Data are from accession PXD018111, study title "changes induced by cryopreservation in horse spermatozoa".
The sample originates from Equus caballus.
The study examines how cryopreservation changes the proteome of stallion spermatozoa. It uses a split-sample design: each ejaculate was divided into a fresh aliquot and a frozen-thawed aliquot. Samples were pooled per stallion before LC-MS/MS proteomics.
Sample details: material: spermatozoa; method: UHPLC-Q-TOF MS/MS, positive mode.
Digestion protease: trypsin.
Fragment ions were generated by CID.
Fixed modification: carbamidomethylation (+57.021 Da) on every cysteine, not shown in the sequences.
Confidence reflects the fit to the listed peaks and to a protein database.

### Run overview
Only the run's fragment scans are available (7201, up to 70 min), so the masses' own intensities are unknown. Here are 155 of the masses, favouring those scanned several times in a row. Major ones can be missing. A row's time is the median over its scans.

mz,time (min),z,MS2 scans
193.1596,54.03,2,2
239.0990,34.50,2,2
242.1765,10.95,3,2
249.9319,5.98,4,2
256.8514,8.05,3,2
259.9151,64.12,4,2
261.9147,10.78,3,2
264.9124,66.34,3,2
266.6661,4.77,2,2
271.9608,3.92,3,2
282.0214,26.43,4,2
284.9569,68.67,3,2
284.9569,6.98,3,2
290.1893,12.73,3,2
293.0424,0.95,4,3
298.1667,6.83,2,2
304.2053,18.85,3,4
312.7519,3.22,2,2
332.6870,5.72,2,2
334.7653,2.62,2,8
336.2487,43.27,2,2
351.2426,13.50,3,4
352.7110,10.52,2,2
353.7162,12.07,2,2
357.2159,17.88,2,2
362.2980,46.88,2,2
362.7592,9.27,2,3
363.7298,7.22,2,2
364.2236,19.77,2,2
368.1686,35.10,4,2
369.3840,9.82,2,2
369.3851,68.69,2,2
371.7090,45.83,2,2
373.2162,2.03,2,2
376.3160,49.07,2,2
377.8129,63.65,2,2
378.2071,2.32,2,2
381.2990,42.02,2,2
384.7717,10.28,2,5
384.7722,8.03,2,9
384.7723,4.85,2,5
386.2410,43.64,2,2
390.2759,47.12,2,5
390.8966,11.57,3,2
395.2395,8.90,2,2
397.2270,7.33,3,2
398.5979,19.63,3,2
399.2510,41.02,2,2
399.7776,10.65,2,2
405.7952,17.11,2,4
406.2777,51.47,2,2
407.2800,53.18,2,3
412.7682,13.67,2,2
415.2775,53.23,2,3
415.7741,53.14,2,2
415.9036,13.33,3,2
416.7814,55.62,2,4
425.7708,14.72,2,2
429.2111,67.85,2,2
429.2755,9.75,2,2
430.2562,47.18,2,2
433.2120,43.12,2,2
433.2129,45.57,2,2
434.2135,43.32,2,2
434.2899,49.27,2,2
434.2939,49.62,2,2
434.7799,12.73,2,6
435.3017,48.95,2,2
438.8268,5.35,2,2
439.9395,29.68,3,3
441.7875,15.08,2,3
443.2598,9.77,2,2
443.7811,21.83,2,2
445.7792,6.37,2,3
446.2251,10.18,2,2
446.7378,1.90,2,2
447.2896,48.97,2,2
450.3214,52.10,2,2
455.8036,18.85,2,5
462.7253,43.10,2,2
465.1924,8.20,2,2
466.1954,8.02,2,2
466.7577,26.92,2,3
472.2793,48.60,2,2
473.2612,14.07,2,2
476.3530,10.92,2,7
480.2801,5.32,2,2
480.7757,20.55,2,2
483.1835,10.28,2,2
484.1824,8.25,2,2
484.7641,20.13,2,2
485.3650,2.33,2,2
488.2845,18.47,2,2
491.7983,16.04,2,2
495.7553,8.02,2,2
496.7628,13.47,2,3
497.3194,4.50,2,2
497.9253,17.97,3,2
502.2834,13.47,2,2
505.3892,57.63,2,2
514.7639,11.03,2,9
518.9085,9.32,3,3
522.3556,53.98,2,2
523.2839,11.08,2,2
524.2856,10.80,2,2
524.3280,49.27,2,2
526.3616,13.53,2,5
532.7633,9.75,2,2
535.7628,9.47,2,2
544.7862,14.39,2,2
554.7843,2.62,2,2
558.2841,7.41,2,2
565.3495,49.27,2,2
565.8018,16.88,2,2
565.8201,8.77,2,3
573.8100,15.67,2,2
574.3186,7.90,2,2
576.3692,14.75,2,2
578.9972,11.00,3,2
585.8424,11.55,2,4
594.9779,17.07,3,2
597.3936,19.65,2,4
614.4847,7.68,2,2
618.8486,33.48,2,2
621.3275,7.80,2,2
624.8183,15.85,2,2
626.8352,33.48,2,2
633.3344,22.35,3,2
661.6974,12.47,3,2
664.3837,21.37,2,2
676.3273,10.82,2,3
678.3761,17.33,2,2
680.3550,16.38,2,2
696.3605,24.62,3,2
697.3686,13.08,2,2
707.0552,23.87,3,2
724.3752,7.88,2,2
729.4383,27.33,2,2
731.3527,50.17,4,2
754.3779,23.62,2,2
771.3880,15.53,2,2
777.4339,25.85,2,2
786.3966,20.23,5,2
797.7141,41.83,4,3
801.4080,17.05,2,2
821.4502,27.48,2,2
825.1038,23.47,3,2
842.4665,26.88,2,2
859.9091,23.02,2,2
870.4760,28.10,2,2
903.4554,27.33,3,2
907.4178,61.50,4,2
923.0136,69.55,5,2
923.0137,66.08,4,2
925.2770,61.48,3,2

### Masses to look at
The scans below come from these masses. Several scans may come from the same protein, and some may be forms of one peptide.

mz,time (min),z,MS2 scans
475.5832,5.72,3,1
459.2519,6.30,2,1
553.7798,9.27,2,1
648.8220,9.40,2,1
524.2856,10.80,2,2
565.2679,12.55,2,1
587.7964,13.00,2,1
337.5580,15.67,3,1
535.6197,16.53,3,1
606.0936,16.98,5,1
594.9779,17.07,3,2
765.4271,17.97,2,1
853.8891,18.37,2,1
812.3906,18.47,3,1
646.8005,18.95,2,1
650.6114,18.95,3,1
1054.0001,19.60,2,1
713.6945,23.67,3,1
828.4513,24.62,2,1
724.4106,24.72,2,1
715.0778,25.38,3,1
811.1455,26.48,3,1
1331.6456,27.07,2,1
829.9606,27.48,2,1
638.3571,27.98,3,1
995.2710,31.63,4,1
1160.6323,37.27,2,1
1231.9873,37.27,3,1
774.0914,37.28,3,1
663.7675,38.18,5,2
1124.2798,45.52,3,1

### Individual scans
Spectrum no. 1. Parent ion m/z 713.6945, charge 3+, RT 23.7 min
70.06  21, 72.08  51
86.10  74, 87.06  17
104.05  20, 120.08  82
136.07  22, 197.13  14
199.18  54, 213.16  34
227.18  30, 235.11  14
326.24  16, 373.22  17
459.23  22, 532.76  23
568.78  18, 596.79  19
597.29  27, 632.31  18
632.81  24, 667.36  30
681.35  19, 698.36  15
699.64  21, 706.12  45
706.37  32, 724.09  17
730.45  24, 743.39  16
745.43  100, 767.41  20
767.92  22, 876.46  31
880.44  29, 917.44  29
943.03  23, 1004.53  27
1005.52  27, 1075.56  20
Fragment annotation:
745.43 y7+
373.22 y7++
876.46 y8+ +M
1004.53 y10+ +GA
1075.56 y11+ +A
632.31 b5+
917.44 b8+ +DAV
459.23 b8++
532.76 b9++ +F
596.79 b11++ +AG
70.06 imm(P)
72.08 imm(V)
86.10 imm(L/I)
87.06 imm(N)
104.05 imm(M)
120.08 imm(F)
136.07 imm(Y)
597.29 b11++ isotope
1005.52 y10+ isotope
ID: YNTRPDAVFAGAMPIMASVK, 90%

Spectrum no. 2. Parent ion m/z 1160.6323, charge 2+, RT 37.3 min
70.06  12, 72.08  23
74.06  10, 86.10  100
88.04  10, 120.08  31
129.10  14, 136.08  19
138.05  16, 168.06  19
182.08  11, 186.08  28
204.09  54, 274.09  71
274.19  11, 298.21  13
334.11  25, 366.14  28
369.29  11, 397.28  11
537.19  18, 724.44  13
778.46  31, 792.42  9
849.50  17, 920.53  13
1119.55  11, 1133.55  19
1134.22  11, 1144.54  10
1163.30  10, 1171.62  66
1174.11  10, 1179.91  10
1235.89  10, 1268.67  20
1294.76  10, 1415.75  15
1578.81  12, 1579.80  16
Fragment annotation:
274.19 y2+ +VR
778.46 y6+
849.50 y7+ +A
920.53 y8+ +A
1268.67 y12+
1415.75 y13+ +F
1578.81 y14+ +Y
298.21 b3+ +LLA
397.28 b4+ +V
724.44 b7-H2O+
369.29 a4+
70.06 imm(P)
72.08 imm(V)
74.06 imm(T)
86.10 imm(L/I)
120.08 imm(F)
136.08 imm(Y)
1579.80 y14+ isotope
ID: LLAVMTLYFGSGFAAPFFIVR, 90%

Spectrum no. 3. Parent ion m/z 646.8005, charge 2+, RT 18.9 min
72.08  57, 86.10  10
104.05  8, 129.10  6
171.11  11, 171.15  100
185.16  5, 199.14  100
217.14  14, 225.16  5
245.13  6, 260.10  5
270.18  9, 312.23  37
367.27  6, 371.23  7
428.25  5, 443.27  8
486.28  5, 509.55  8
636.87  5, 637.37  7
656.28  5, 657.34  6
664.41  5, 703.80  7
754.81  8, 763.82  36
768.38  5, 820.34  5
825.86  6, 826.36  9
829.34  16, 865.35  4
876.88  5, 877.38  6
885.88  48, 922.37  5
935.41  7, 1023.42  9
Fragment annotation:
865.35 y6+
922.37 y7+ +G
1023.42 y8+ +T
171.11 b2+ +GL
270.18 b3+ +V
371.23 b4+ +T
428.25 b5+ +G
72.08 imm(V)
86.10 imm(L/I)
104.05 imm(M)
ID: GLVTGWEDMER, 90%

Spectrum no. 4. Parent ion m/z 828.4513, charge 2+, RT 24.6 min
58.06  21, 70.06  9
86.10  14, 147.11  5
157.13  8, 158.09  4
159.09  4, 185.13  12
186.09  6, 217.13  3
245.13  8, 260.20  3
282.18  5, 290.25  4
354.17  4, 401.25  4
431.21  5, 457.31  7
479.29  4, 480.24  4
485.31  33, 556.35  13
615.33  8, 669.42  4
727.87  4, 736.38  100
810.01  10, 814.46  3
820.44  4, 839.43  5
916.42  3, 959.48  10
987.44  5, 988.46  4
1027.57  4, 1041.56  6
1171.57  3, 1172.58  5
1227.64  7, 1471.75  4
Fragment annotation:
147.11 y1+ +K
260.20 y2+ +I
485.31 y4+ +PQ
556.35 y5+ +A
669.42 y6+ +I
1041.56 y9+ +NEE
1227.64 y10+ +W
1471.75 y12+ +PF
736.38 y12++
185.13 b2+ +AL
282.18 b3+ +P
615.33 b5+ +FW
987.44 b8+ +NEE
1171.57 b10+ +IA
727.87 y12-NH3++
157.13 a2+
245.13 PF internal
431.21 PFW internal
70.06 imm(P)
86.10 imm(L/I)
159.09 imm(W)
ID: ALPFWNEEIAPQIK, 90%

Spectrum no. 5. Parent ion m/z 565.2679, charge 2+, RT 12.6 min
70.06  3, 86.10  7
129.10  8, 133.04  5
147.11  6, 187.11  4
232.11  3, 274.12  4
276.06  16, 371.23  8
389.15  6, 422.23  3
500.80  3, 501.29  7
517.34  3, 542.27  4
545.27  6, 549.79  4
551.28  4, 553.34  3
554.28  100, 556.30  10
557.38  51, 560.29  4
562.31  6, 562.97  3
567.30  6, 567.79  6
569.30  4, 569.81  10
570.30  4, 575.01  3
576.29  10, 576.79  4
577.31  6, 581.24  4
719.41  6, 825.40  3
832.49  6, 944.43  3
Fragment annotation:
542.27 y4+
187.11 b2+ +VS
ID: VSGSDAAGYFR, 60%

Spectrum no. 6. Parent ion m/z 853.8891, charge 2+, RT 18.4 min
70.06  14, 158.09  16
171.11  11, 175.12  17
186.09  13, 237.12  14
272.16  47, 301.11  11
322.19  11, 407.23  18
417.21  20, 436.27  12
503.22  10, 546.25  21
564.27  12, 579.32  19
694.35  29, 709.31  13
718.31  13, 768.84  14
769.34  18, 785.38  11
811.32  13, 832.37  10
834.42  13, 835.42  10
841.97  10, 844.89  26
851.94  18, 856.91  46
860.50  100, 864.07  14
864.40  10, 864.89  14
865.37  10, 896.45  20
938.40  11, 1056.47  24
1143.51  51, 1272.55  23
Fragment annotation:
175.12 y1+ +R
322.19 y2+ +F
579.32 y5+ +GSL
694.35 y6+ +D
896.45 y8+ +TT
1056.47 y9+ +C
1143.51 y10+ +S
1272.55 y11+ +E
718.31 y12++ +Y
768.84 y13++ +T
171.11 b2+ +GL
272.16 b3+ +T
564.27 b5+ +YE
811.32 b7+ +SC
158.09 y1-NH3+
709.31 y12-H2O++
417.21 b4-H2O+
546.25 b5-H2O+
844.89 p-H2O++
769.34 y13++ isotope
ID: GLTYESCTTDGSLFR, 99%

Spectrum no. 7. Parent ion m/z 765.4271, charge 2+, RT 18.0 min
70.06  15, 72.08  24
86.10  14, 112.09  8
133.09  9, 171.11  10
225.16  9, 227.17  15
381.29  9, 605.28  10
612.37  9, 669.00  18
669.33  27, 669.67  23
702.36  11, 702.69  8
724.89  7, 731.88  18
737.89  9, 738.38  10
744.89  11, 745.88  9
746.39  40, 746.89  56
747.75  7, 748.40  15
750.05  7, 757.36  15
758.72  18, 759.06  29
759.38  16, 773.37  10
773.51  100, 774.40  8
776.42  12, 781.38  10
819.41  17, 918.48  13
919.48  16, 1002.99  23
Fragment annotation:
605.28 y5+
819.41 y7+ +TI
918.48 y8+ +V
227.17 b2+ +II
612.37 b6+
72.08 imm(V)
86.10 imm(L/I)
112.09 imm(R-NH3)
ID: IISQAVVTIQACAR, 90%

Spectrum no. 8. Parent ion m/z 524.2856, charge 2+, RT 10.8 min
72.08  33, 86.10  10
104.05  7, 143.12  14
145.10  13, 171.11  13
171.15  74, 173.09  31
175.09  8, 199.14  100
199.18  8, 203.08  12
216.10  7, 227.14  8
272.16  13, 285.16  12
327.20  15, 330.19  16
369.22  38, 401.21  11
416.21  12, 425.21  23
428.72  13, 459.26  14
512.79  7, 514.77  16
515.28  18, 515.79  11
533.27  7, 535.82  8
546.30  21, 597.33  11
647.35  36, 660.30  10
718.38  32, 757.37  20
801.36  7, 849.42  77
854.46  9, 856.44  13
Fragment annotation:
459.26 y4+
546.30 y5+ +S
647.35 y6+ +T
718.38 y7+ +A
849.42 y8+ +M
425.21 y8++
199.14 b2+ +VV
330.19 b3+ +M
416.21 y8-H2O++
171.15 a2+
515.28 p-H2O++
145.10 AT-CO internal
173.09 AT internal
175.09 MA-CO internal
203.08 MA internal
72.08 imm(V)
86.10 imm(L/I)
104.05 imm(M)
ID: VVMATSGNLR, 99%

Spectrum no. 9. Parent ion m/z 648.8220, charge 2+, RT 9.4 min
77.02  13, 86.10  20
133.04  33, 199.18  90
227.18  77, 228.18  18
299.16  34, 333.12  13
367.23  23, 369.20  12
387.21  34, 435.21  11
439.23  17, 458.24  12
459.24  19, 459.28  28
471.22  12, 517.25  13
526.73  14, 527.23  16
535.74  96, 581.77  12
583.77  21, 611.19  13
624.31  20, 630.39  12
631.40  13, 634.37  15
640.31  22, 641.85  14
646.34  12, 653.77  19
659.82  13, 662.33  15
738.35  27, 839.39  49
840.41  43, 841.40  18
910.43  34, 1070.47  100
Fragment annotation:
439.23 y3+ +TYR
624.31 y5+ +GQ
738.35 y6+ +N
839.39 y7+ +T
910.43 y8+ +A
1070.47 y9+ +C
535.74 y9++
227.18 b2+ +LI
387.21 b3+ +C
458.24 b4+ +A
526.73 y9-H2O++
527.23 y9-NH3++
583.77 y10-NH3++
369.20 b3-H2O+
840.41 b8-H2O+
841.40 b8-NH3+
199.18 a2+
640.31 p-NH3++
333.12 CAT internal
86.10 imm(L/I)
133.04 imm(C(cam))
ID: LICATNGQTYR, 99%

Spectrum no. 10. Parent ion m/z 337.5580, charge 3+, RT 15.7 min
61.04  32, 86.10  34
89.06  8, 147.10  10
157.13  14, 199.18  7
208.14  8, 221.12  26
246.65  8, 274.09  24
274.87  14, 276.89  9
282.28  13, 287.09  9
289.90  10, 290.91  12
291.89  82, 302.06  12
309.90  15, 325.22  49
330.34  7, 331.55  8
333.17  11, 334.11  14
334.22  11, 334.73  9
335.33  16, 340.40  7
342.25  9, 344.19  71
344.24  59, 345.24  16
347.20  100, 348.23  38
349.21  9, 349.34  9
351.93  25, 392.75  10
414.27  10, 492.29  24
Fragment annotation:
414.27 y4+
392.75 y7++ +KLE
199.18 a2+
331.55 p-H2O+++
86.10 imm(L/I)
ID: LIKLEPGLK, 90%

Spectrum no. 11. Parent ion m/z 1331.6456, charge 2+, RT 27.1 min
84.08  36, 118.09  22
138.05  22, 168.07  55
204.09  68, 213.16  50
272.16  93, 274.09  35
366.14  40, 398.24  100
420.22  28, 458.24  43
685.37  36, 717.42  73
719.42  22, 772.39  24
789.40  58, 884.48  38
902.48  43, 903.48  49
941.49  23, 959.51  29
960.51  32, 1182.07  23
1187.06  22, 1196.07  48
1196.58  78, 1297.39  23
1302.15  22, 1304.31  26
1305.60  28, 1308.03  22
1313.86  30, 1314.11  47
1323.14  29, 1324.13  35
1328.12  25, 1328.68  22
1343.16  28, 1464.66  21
Fragment annotation:
118.09 y1+ +V
272.16 y3+ +PG
458.24 y4+ +W
1464.66 y12+
789.40 b8+
902.48 b9+ +L
959.51 b10+ +G
1196.07 b22++
884.48 b9-H2O+
941.49 b10-H2O+
1187.06 b22-H2O++
1323.14 p-NH3++
903.48 b9+ isotope
960.51 b10+ isotope
1196.58 b22++ isotope
ID: SSLTTDALLGPAAWDNPQHTQWPGV, 90%

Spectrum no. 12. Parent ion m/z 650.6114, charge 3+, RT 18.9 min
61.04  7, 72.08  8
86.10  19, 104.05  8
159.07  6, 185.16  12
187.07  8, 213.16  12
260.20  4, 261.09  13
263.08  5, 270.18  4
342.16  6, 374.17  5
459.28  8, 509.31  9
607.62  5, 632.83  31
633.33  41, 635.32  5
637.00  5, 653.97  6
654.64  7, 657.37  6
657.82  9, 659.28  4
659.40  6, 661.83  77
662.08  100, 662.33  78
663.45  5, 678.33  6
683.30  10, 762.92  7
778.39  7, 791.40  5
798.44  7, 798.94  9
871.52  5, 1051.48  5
Fragment annotation:
683.30 y5+
342.16 y5++
187.07 b2+ +AD
159.07 a2+
86.10 imm(L/I)
ID: ADSFYHWCSLTEDYR, 60%

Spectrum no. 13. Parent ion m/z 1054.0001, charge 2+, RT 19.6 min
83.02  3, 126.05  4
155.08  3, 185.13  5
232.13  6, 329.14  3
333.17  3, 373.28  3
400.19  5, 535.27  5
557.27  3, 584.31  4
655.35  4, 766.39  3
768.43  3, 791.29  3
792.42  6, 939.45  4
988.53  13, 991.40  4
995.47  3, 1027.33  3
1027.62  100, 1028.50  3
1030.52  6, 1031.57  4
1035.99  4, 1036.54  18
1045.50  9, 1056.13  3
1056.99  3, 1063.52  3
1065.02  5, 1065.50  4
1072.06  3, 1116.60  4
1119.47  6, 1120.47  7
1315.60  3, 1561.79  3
Fragment annotation:
232.13 y2+ +NV
333.17 y3+ +T
535.27 y5+ +TT
792.42 y7+ +KE
988.53 y9+ +PV
1116.60 y10+ +Q
1561.79 y14+
155.08 b2+ +GP
791.29 b7+
991.40 b9+ +SI
1119.47 b10+ +Q
1315.60 b12+ +PV
995.47 b18++
1045.50 p-NH3++
1120.47 b10+ isotope
ID: GPMMEMNSIQPVKETTTNV, 99%

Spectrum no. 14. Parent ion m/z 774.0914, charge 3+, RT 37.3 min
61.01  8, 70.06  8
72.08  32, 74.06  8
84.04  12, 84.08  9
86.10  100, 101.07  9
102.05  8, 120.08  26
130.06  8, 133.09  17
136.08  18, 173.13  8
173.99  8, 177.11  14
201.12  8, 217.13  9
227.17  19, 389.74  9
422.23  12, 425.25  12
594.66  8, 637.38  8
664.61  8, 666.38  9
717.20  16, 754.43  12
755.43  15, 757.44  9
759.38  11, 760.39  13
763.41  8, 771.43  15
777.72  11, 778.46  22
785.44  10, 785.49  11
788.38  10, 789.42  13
Fragment annotation:
778.46 y6+
389.74 y6++
425.25 y7++ +A
227.17 b2+ +LL
70.06 imm(P)
72.08 imm(V)
86.10 imm(L/I)
120.08 imm(F)
136.08 imm(Y)
ID: LLAVMTLYFGSGFAAPFFIVR, 60%

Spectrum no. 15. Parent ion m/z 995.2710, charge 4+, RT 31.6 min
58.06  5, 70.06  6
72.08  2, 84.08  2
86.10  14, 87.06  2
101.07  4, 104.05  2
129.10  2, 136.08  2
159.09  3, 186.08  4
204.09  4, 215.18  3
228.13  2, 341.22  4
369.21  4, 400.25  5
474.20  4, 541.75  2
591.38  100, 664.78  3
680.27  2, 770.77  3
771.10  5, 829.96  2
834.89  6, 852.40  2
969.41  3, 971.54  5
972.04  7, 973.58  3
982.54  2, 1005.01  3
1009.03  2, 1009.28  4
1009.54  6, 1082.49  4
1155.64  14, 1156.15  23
Fragment annotation:
971.54 y17++
1155.64 y21++
770.77 y21+++
969.41 b9+
1082.49 b10+ +I
541.75 b10++
664.78 b12++ +MD
834.89 b15++ +LNL
341.22 LNL internal
369.21 LPTG internal
474.20 MDLN internal
70.06 imm(P)
72.08 imm(V)
84.08 imm(K-NH3)
86.10 imm(L/I)
87.06 imm(N)
101.07 imm(Q)
104.05 imm(M)
136.08 imm(Y)
771.10 y21+++ isotope
972.04 y17++ isotope
1156.15 y21++ isotope
ID: HLEGMSDQAIMDLNLPTGIPIVYELDAALKPTKPMR, 60%

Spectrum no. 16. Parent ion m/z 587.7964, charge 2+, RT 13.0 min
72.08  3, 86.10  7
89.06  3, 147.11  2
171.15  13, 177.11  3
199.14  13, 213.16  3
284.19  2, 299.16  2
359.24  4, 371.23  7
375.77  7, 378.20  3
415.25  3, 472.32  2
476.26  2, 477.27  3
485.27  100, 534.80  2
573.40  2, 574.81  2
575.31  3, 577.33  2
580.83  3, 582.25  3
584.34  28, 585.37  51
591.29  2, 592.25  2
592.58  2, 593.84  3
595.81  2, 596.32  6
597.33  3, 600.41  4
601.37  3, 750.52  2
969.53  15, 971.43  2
Fragment annotation:
359.24 y3+ +LAR
472.32 y4+ +I
601.37 y5+ +E
584.34 y5-NH3+
86.10 imm(L/I)
ID: EMANQEILAR, 90%

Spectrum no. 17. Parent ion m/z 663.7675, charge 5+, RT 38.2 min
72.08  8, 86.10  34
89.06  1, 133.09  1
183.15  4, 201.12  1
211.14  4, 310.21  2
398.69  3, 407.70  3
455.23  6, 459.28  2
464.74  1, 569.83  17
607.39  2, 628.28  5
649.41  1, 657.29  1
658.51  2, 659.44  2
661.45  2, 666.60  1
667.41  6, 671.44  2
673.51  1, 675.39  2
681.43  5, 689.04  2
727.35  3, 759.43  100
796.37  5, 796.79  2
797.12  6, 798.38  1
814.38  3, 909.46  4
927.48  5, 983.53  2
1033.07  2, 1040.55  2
Fragment annotation:
983.53 y16++
1033.07 y17++ +V
689.04 y17+++
796.79 y20+++ +IPI
628.28 b6+
727.35 b7+ +V
814.38 b8+ +S
407.70 b8++
927.48 b9+ +L
1040.55 b10+ +I
675.39 b13++ +PIV
796.37 b8-H2O+
398.69 b8-H2O++
909.46 b9-H2O+
455.23 b9-H2O++
310.21 PIV internal
72.08 imm(V)
86.10 imm(L/I)
797.12 y20+++ isotope
ID: NHYGGVVSLIPIVLDLMKEWIAHSEKLPR, 90%

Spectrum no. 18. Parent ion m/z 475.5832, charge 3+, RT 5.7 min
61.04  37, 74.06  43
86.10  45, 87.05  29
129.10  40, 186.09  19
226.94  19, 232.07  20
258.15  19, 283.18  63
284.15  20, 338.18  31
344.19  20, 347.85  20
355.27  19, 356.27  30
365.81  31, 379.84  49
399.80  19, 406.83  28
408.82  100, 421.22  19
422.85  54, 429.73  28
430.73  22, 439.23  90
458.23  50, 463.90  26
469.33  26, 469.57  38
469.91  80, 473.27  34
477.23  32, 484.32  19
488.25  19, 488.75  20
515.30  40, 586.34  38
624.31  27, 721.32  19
Relative to scan 9, the neutral mass is about 128.10 Da heavier. Recurring here: that scan's y3+ and y5+. Moved by the same mass: that scan's b2+ to 355.27 (b3+ here), b3+ to 515.30 (b4+ here), b4+ to 586.34 (b5+ here).
Fragment annotation:
338.18 y2+ +YR
439.23 y3+ +T
284.15 y4++ +Q
624.31 y5+ +G
355.27 b3+ +KLI
515.30 b4+ +C
258.15 b4++
586.34 b5+ +A
344.19 b6++ +T
429.73 b8++ +NG
421.22 y3-H2O+
721.32 y6-NH3+
469.57 p-H2O+++
469.91 p-NH3+++
74.06 imm(T)
86.10 imm(L/I)
87.05 imm(N)
ID: KLICATNGQTYR, 99%

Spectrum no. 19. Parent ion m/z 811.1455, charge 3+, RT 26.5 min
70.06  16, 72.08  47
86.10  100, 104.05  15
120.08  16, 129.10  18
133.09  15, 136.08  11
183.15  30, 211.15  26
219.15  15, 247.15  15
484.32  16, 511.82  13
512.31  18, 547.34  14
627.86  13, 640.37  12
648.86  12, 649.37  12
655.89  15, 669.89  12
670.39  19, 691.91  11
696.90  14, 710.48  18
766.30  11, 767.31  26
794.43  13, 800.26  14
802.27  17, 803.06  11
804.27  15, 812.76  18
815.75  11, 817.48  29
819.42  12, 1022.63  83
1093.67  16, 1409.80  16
Fragment annotation:
1022.63 y9+
511.82 y9++
1093.67 y10+ +A
547.34 y10++
484.32 b4+
710.48 b6+ +LI
669.89 b13++
1409.80 b14+ +A
129.10 y1-H2O+
696.90 b14-NH3++
183.15 PI-CO internal
211.15 PI internal
70.06 imm(P)
72.08 imm(V)
86.10 imm(L/I)
ID: IKEILITAGGENVAPIPIENLVK, 60%

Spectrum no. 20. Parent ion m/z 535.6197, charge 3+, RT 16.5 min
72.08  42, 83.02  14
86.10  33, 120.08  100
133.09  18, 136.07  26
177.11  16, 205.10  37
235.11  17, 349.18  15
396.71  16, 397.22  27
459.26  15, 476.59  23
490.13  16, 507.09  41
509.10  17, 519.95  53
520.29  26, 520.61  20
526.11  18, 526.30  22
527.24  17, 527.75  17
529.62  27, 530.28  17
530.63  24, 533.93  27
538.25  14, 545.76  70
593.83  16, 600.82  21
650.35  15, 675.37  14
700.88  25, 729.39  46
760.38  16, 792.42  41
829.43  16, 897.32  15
Fragment annotation:
792.42 y7+
396.71 y7++
600.82 y11++
650.35 y12++ +V
700.88 y13++ +T
729.39 y14++ +G
205.10 b2+ +FG
529.62 p-H2O+++
72.08 imm(V)
86.10 imm(L/I)
120.08 imm(F)
136.07 imm(Y)
ID: FGTVTAHVPYGISQK, 90%

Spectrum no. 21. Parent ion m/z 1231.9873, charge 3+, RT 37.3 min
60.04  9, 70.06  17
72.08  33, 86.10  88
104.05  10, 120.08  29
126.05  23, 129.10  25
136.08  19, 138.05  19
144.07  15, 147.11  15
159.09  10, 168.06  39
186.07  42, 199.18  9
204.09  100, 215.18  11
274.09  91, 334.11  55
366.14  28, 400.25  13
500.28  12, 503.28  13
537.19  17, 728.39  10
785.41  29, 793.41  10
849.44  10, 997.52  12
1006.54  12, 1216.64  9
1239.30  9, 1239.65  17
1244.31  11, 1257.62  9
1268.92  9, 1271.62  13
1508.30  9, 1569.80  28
Fragment annotation:
147.11 y1+ +K
503.28 y4+ +ENI
1569.80 y14+
785.41 y14++
849.44 b16++
1006.54 b20++
129.10 y1-H2O+
997.52 b20-H2O++
60.04 imm(S)
70.06 imm(P)
72.08 imm(V)
86.10 imm(L/I)
104.05 imm(M)
120.08 imm(F)
ID: LDLAGTHLTAFLAEMLLGSGLPLGQQDLDTVENIK, 55%

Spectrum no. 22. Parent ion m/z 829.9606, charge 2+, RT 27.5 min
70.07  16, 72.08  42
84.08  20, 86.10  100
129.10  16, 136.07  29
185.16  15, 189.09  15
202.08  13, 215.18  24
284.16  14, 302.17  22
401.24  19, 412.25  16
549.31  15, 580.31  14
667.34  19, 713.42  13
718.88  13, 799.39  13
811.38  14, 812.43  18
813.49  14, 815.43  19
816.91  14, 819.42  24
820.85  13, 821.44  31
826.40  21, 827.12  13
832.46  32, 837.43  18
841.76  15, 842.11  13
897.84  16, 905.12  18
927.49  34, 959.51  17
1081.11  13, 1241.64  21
Fragment annotation: nothing assigned
ID: none found

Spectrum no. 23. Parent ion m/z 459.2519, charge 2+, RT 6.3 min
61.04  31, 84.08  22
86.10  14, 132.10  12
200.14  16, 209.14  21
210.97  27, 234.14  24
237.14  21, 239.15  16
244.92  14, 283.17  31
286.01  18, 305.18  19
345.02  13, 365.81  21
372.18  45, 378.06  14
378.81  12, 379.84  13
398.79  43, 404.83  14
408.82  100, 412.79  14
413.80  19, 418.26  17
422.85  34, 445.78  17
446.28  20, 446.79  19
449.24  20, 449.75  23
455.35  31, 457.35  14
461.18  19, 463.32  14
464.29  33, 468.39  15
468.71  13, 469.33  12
Fragment annotation:
234.14 y2+ +SK
305.18 y3+ +A
418.26 y4+ +L
372.18 b3+ +ELE
84.08 imm(K-NH3)
86.10 imm(L/I)
ID: ELEQLASK, 90%

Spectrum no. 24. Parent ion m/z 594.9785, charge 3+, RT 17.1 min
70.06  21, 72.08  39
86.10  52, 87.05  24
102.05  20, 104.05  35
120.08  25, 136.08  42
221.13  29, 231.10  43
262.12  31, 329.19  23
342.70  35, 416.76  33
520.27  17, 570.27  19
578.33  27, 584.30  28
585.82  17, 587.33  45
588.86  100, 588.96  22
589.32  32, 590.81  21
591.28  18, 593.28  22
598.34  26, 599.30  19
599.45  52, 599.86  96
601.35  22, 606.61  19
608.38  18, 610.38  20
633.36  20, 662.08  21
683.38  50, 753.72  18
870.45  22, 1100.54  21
Fragment annotation:
683.38 y6+
870.45 b8+
1100.54 b10+ +TE
599.30 b11++ +P
588.96 p-H2O+++
70.06 imm(P)
72.08 imm(V)
86.10 imm(L/I)
87.05 imm(N)
102.05 imm(E)
104.05 imm(M)
ID: ASDRPVLMTEPSLNPR, 25%

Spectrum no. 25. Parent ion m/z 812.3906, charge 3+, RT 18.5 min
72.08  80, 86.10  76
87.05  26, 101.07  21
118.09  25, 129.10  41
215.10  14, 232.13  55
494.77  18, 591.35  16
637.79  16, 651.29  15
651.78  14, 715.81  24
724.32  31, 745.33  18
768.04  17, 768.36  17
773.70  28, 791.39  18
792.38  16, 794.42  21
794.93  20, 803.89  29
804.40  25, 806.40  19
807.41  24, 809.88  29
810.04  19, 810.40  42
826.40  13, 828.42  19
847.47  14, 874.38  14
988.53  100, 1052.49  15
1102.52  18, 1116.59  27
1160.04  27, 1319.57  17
Compared with scan 13, the neutral mass is about 328.16 Da heavier. Shared peaks include scan 13's y2+, y9+ and y10+. Shifted by that mass: that scan's b9+ to 1319.57 (b12+ here).
Fragment annotation:
118.09 y1+ +V
232.13 y2+ +N
988.53 y9+
494.77 y9++
1116.59 y10+ +Q
745.33 b7+
874.38 b8+ +E
1319.57 b12+
724.32 b13++ +Q
1102.52 b20++
215.10 y2-NH3+
651.78 b12-NH3++
715.81 b13-NH3++
72.08 imm(V)
86.10 imm(L/I)
87.05 imm(N)
101.07 imm(Q)
ID: AEKGPMMEMNSIQPVKETTTNV, 90%

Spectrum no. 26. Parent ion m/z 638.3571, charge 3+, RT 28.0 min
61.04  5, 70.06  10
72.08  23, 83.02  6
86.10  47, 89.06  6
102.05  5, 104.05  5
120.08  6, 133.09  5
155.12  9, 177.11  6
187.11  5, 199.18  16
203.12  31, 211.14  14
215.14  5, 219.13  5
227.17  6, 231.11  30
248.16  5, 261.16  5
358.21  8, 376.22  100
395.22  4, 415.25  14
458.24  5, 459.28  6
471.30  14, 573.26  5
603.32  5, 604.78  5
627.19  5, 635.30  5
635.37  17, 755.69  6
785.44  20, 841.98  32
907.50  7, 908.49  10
Fragment annotation:
785.44 y13++
841.98 y14++ +L
907.50 y15++ +M
231.11 b2+ +VM
458.24 b4+ +LN
573.26 b5+ +D
203.12 a2+
72.08 imm(V)
86.10 imm(L/I)
104.05 imm(M)
ID: VMLNDLQLVLDDLQKR, 90%

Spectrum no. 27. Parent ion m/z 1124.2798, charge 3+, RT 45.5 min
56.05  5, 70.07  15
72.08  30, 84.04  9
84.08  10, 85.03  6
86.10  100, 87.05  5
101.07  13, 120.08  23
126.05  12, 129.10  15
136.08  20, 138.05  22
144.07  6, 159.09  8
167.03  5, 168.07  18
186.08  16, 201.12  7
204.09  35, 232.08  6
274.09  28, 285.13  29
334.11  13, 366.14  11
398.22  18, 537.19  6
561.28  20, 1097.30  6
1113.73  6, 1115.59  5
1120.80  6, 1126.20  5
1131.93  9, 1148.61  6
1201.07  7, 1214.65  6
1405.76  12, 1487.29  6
Fragment annotation:
1405.76 y24++
1487.29 y25++ +Y
285.13 b2+ +FH
398.22 b3+ +L
561.28 b4+ +Y
129.10 y1-H2O+
70.07 imm(P)
72.08 imm(V)
84.04 imm(E-H2O)
84.08 imm(K-NH3)
86.10 imm(L/I)
87.05 imm(N)
120.08 imm(F)
136.08 imm(Y)
159.09 imm(W)
ID: FHLYPEVIIAFWYRTIVGLMNFIGLETK, 60%

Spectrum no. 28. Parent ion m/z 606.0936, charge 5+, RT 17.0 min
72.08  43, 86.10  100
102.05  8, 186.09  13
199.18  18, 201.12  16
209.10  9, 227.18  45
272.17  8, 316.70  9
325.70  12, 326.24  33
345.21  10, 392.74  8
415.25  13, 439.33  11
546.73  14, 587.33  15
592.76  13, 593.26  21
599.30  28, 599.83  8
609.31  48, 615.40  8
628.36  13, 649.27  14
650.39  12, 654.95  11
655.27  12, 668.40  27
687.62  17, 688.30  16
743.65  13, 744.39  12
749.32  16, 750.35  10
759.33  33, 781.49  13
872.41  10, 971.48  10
Fragment annotation:
687.62 y16+++
749.32 y18+++ +GQ
668.40 b6+
781.49 b7+ +I
650.39 b6-H2O+
325.70 b6-H2O++
415.25 ITSI internal
72.08 imm(V)
86.10 imm(L/I)
102.05 imm(E)
ID: IRPITSIGQVQNYMEHHCNNSTDRR, 60%

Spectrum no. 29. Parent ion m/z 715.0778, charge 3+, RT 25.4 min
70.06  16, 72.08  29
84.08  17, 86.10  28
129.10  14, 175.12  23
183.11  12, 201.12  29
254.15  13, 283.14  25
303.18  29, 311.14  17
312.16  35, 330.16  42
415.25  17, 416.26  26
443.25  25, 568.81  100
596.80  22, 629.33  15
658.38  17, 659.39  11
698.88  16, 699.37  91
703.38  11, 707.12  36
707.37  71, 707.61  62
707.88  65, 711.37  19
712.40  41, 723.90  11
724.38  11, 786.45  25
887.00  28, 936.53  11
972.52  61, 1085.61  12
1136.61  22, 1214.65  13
Fragment annotation:
175.12 y1+ +R
887.00 b17++
936.53 b18++ +V
254.15 b3-H2O+
70.06 imm(P)
72.08 imm(V)
84.08 imm(K-NH3)
86.10 imm(L/I)
ID: GTLVSTLQEVKPTTFLGVPR, 60%

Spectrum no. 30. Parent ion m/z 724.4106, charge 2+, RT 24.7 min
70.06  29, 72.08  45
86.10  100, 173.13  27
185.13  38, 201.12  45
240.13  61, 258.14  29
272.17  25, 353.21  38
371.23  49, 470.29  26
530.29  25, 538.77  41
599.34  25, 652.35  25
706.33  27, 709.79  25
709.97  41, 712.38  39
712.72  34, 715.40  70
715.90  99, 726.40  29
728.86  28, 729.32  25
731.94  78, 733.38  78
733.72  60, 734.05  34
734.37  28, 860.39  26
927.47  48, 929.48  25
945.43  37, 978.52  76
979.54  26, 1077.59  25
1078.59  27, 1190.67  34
Fragment annotation:
978.52 y8+
1077.59 y9+ +V
1190.67 y10+ +L
258.14 b2+ +EK
371.23 b3+ +L
470.29 b4+ +V
599.34 b5+ +E
733.38 y6-NH3+
530.29 y9-H2O++
240.13 b2-H2O+
353.21 b3-H2O+
715.40 p-H2O++
715.90 p-NH3++
173.13 SL-CO internal
201.12 SL internal
72.08 imm(V)
86.10 imm(L/I)
1078.59 y9+ isotope
ID: EKLVEVVFESLR, 90%

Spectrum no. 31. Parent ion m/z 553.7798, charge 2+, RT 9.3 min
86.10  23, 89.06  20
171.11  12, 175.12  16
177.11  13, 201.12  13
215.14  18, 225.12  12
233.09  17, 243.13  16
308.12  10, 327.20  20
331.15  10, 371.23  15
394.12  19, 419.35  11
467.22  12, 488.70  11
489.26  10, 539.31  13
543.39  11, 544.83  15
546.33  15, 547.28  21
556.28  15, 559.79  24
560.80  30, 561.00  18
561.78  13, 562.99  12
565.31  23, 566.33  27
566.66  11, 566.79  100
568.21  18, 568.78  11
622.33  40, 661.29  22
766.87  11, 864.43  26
Fragment annotation:
175.12 y1+ +R
565.31 y4+ +YQV
622.33 y5+ +G
864.43 y8+ +GNA
489.26 y9++ +L
243.13 b2+ +EL
225.12 b2-H2O+
467.22 b5-H2O+
215.14 a2+
86.10 imm(L/I)
ID: ELGNAGYQVR, 90%

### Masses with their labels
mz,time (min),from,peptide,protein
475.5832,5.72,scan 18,KLICATNGQTYR,Kazal-like domain-containing protein (A0A9L0S0X5)
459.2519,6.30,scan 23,ELEQLASK,ACTRT2
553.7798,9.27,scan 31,ELGNAGYQVR,"H1.7 linker histone, pseudo (A0A9L0T5M4)"
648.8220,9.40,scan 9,LICATNGQTYR,Kazal-like domain-containing protein (A0A9L0S0X5)
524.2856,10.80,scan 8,VVMATSGNLR,Family with sequence similarity 209 member B (F6TI23)
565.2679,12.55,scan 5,VSGSDAAGYFR (uncertain),"H1.7 linker histone, pseudo (A0A9L0T5M4), if the peptide is right"
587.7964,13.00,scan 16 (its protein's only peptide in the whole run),EMANQEILAR,EFCAB6 (rests on one peptide)
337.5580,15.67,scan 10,LIKLEPGLK,HAGH
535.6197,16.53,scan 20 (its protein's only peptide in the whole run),FGTVTAHVPYGISQK,NT5C1B (rests on one peptide)
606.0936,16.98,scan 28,IRPITSIGQVQNYMEHHCNNSTDRR (uncertain),"SPACA9, if the peptide is right"
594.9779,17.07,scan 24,ASDRPVLMTEPSLNPR (only a guess),"ACTRT2, if the peptide is right"
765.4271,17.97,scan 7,IISQAVVTIQACAR,IQ domain-containing protein N (A0A9L0S995)
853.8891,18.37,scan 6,GLTYESCTTDGSLFR,a variant or close relative of Seminal plasma protein HSP-1 (P81121)
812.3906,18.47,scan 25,AEKGPMMEMNSIQPVKETTTNV,SLC2A3
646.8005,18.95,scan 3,GLVTGWEDMER,ACTRT2
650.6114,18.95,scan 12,ADSFYHWCSLTEDYR (uncertain),"a variant or close relative of Seminal plasma protein HSP-1 (P81121), if the peptide is right"
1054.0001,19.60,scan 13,GPMMEMNSIQPVKETTTNV,SLC2A3
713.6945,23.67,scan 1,YNTRPDAVFAGAMPIMASVK,DPY19L2
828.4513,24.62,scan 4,ALPFWNEEIAPQIK,PGAM2
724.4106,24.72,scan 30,EKLVEVVFESLR,Actin like 9 (A0A3Q2HAZ2)
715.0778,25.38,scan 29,GTLVSTLQEVKPTTFLGVPR (uncertain),"ACSBG2, if the peptide is right"
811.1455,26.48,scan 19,IKEILITAGGENVAPIPIENLVK (uncertain),"ACSBG2, if the peptide is right"
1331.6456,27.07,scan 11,SSLTTDALLGPAAWDNPQHTQWPGV,IQ domain-containing protein N (A0A9L0S995)
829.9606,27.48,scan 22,unlabelled,-
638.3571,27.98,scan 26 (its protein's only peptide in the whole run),VMLNDLQLVLDDLQKR,DNAH6 (rests on one peptide)
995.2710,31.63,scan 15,HLEGMSDQAIMDLNLPTGIPIVYELDAALKPTKPMR (uncertain),"PGAM2, if the peptide is right"
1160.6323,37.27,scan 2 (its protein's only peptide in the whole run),LLAVMTLYFGSGFAAPFFIVR,"Cytochrome c oxidase subunit 7C, mitochondrial (A0A3Q2I0G5) (rests on one peptide)"
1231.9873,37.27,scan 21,LDLAGTHLTAFLAEMLLGSGLPLGQQDLDTVENIK (uncertain),"Actin like 9 (A0A3Q2HAZ2), if the peptide is right"
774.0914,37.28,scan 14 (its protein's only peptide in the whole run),LLAVMTLYFGSGFAAPFFIVR (uncertain),"Cytochrome c oxidase subunit 7C, mitochondrial (A0A3Q2I0G5), if the peptide is right (rests on one peptide)"
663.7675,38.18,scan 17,NHYGGVVSLIPIVLDLMKEWIAHSEKLPR,SPACA9
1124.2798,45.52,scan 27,FHLYPEVIIAFWYRTIVGLMNFIGLETK (uncertain),"DPY19L2, if the peptide is right"

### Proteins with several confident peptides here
- Scans 3 and 23: 2 peptides of Actin related protein T2 (ACTRT2, F7DVW3). These scans cover residues 78-88 and 318-325 of its 377 residues. Scan 24 may belong here too.
- Scans 7 and 11: 2 peptides of IQ domain-containing protein N (A0A9L0S995). These scans cover residues 3232-3245 and 3445-3469 of its 3469 residues.
- Scans 9 and 18: 2 peptides of Kazal-like domain-containing protein (LOC102149479, A0A9L0S0X5). These scans cover residues 50-61 of its 85 residues.
- Scans 13 and 25: 2 peptides of Solute carrier family 2, facilitated glucose transporter member 3 (SLC2A3, A0A9L0RYT5). These scans cover residues 491-512 of its 512 residues.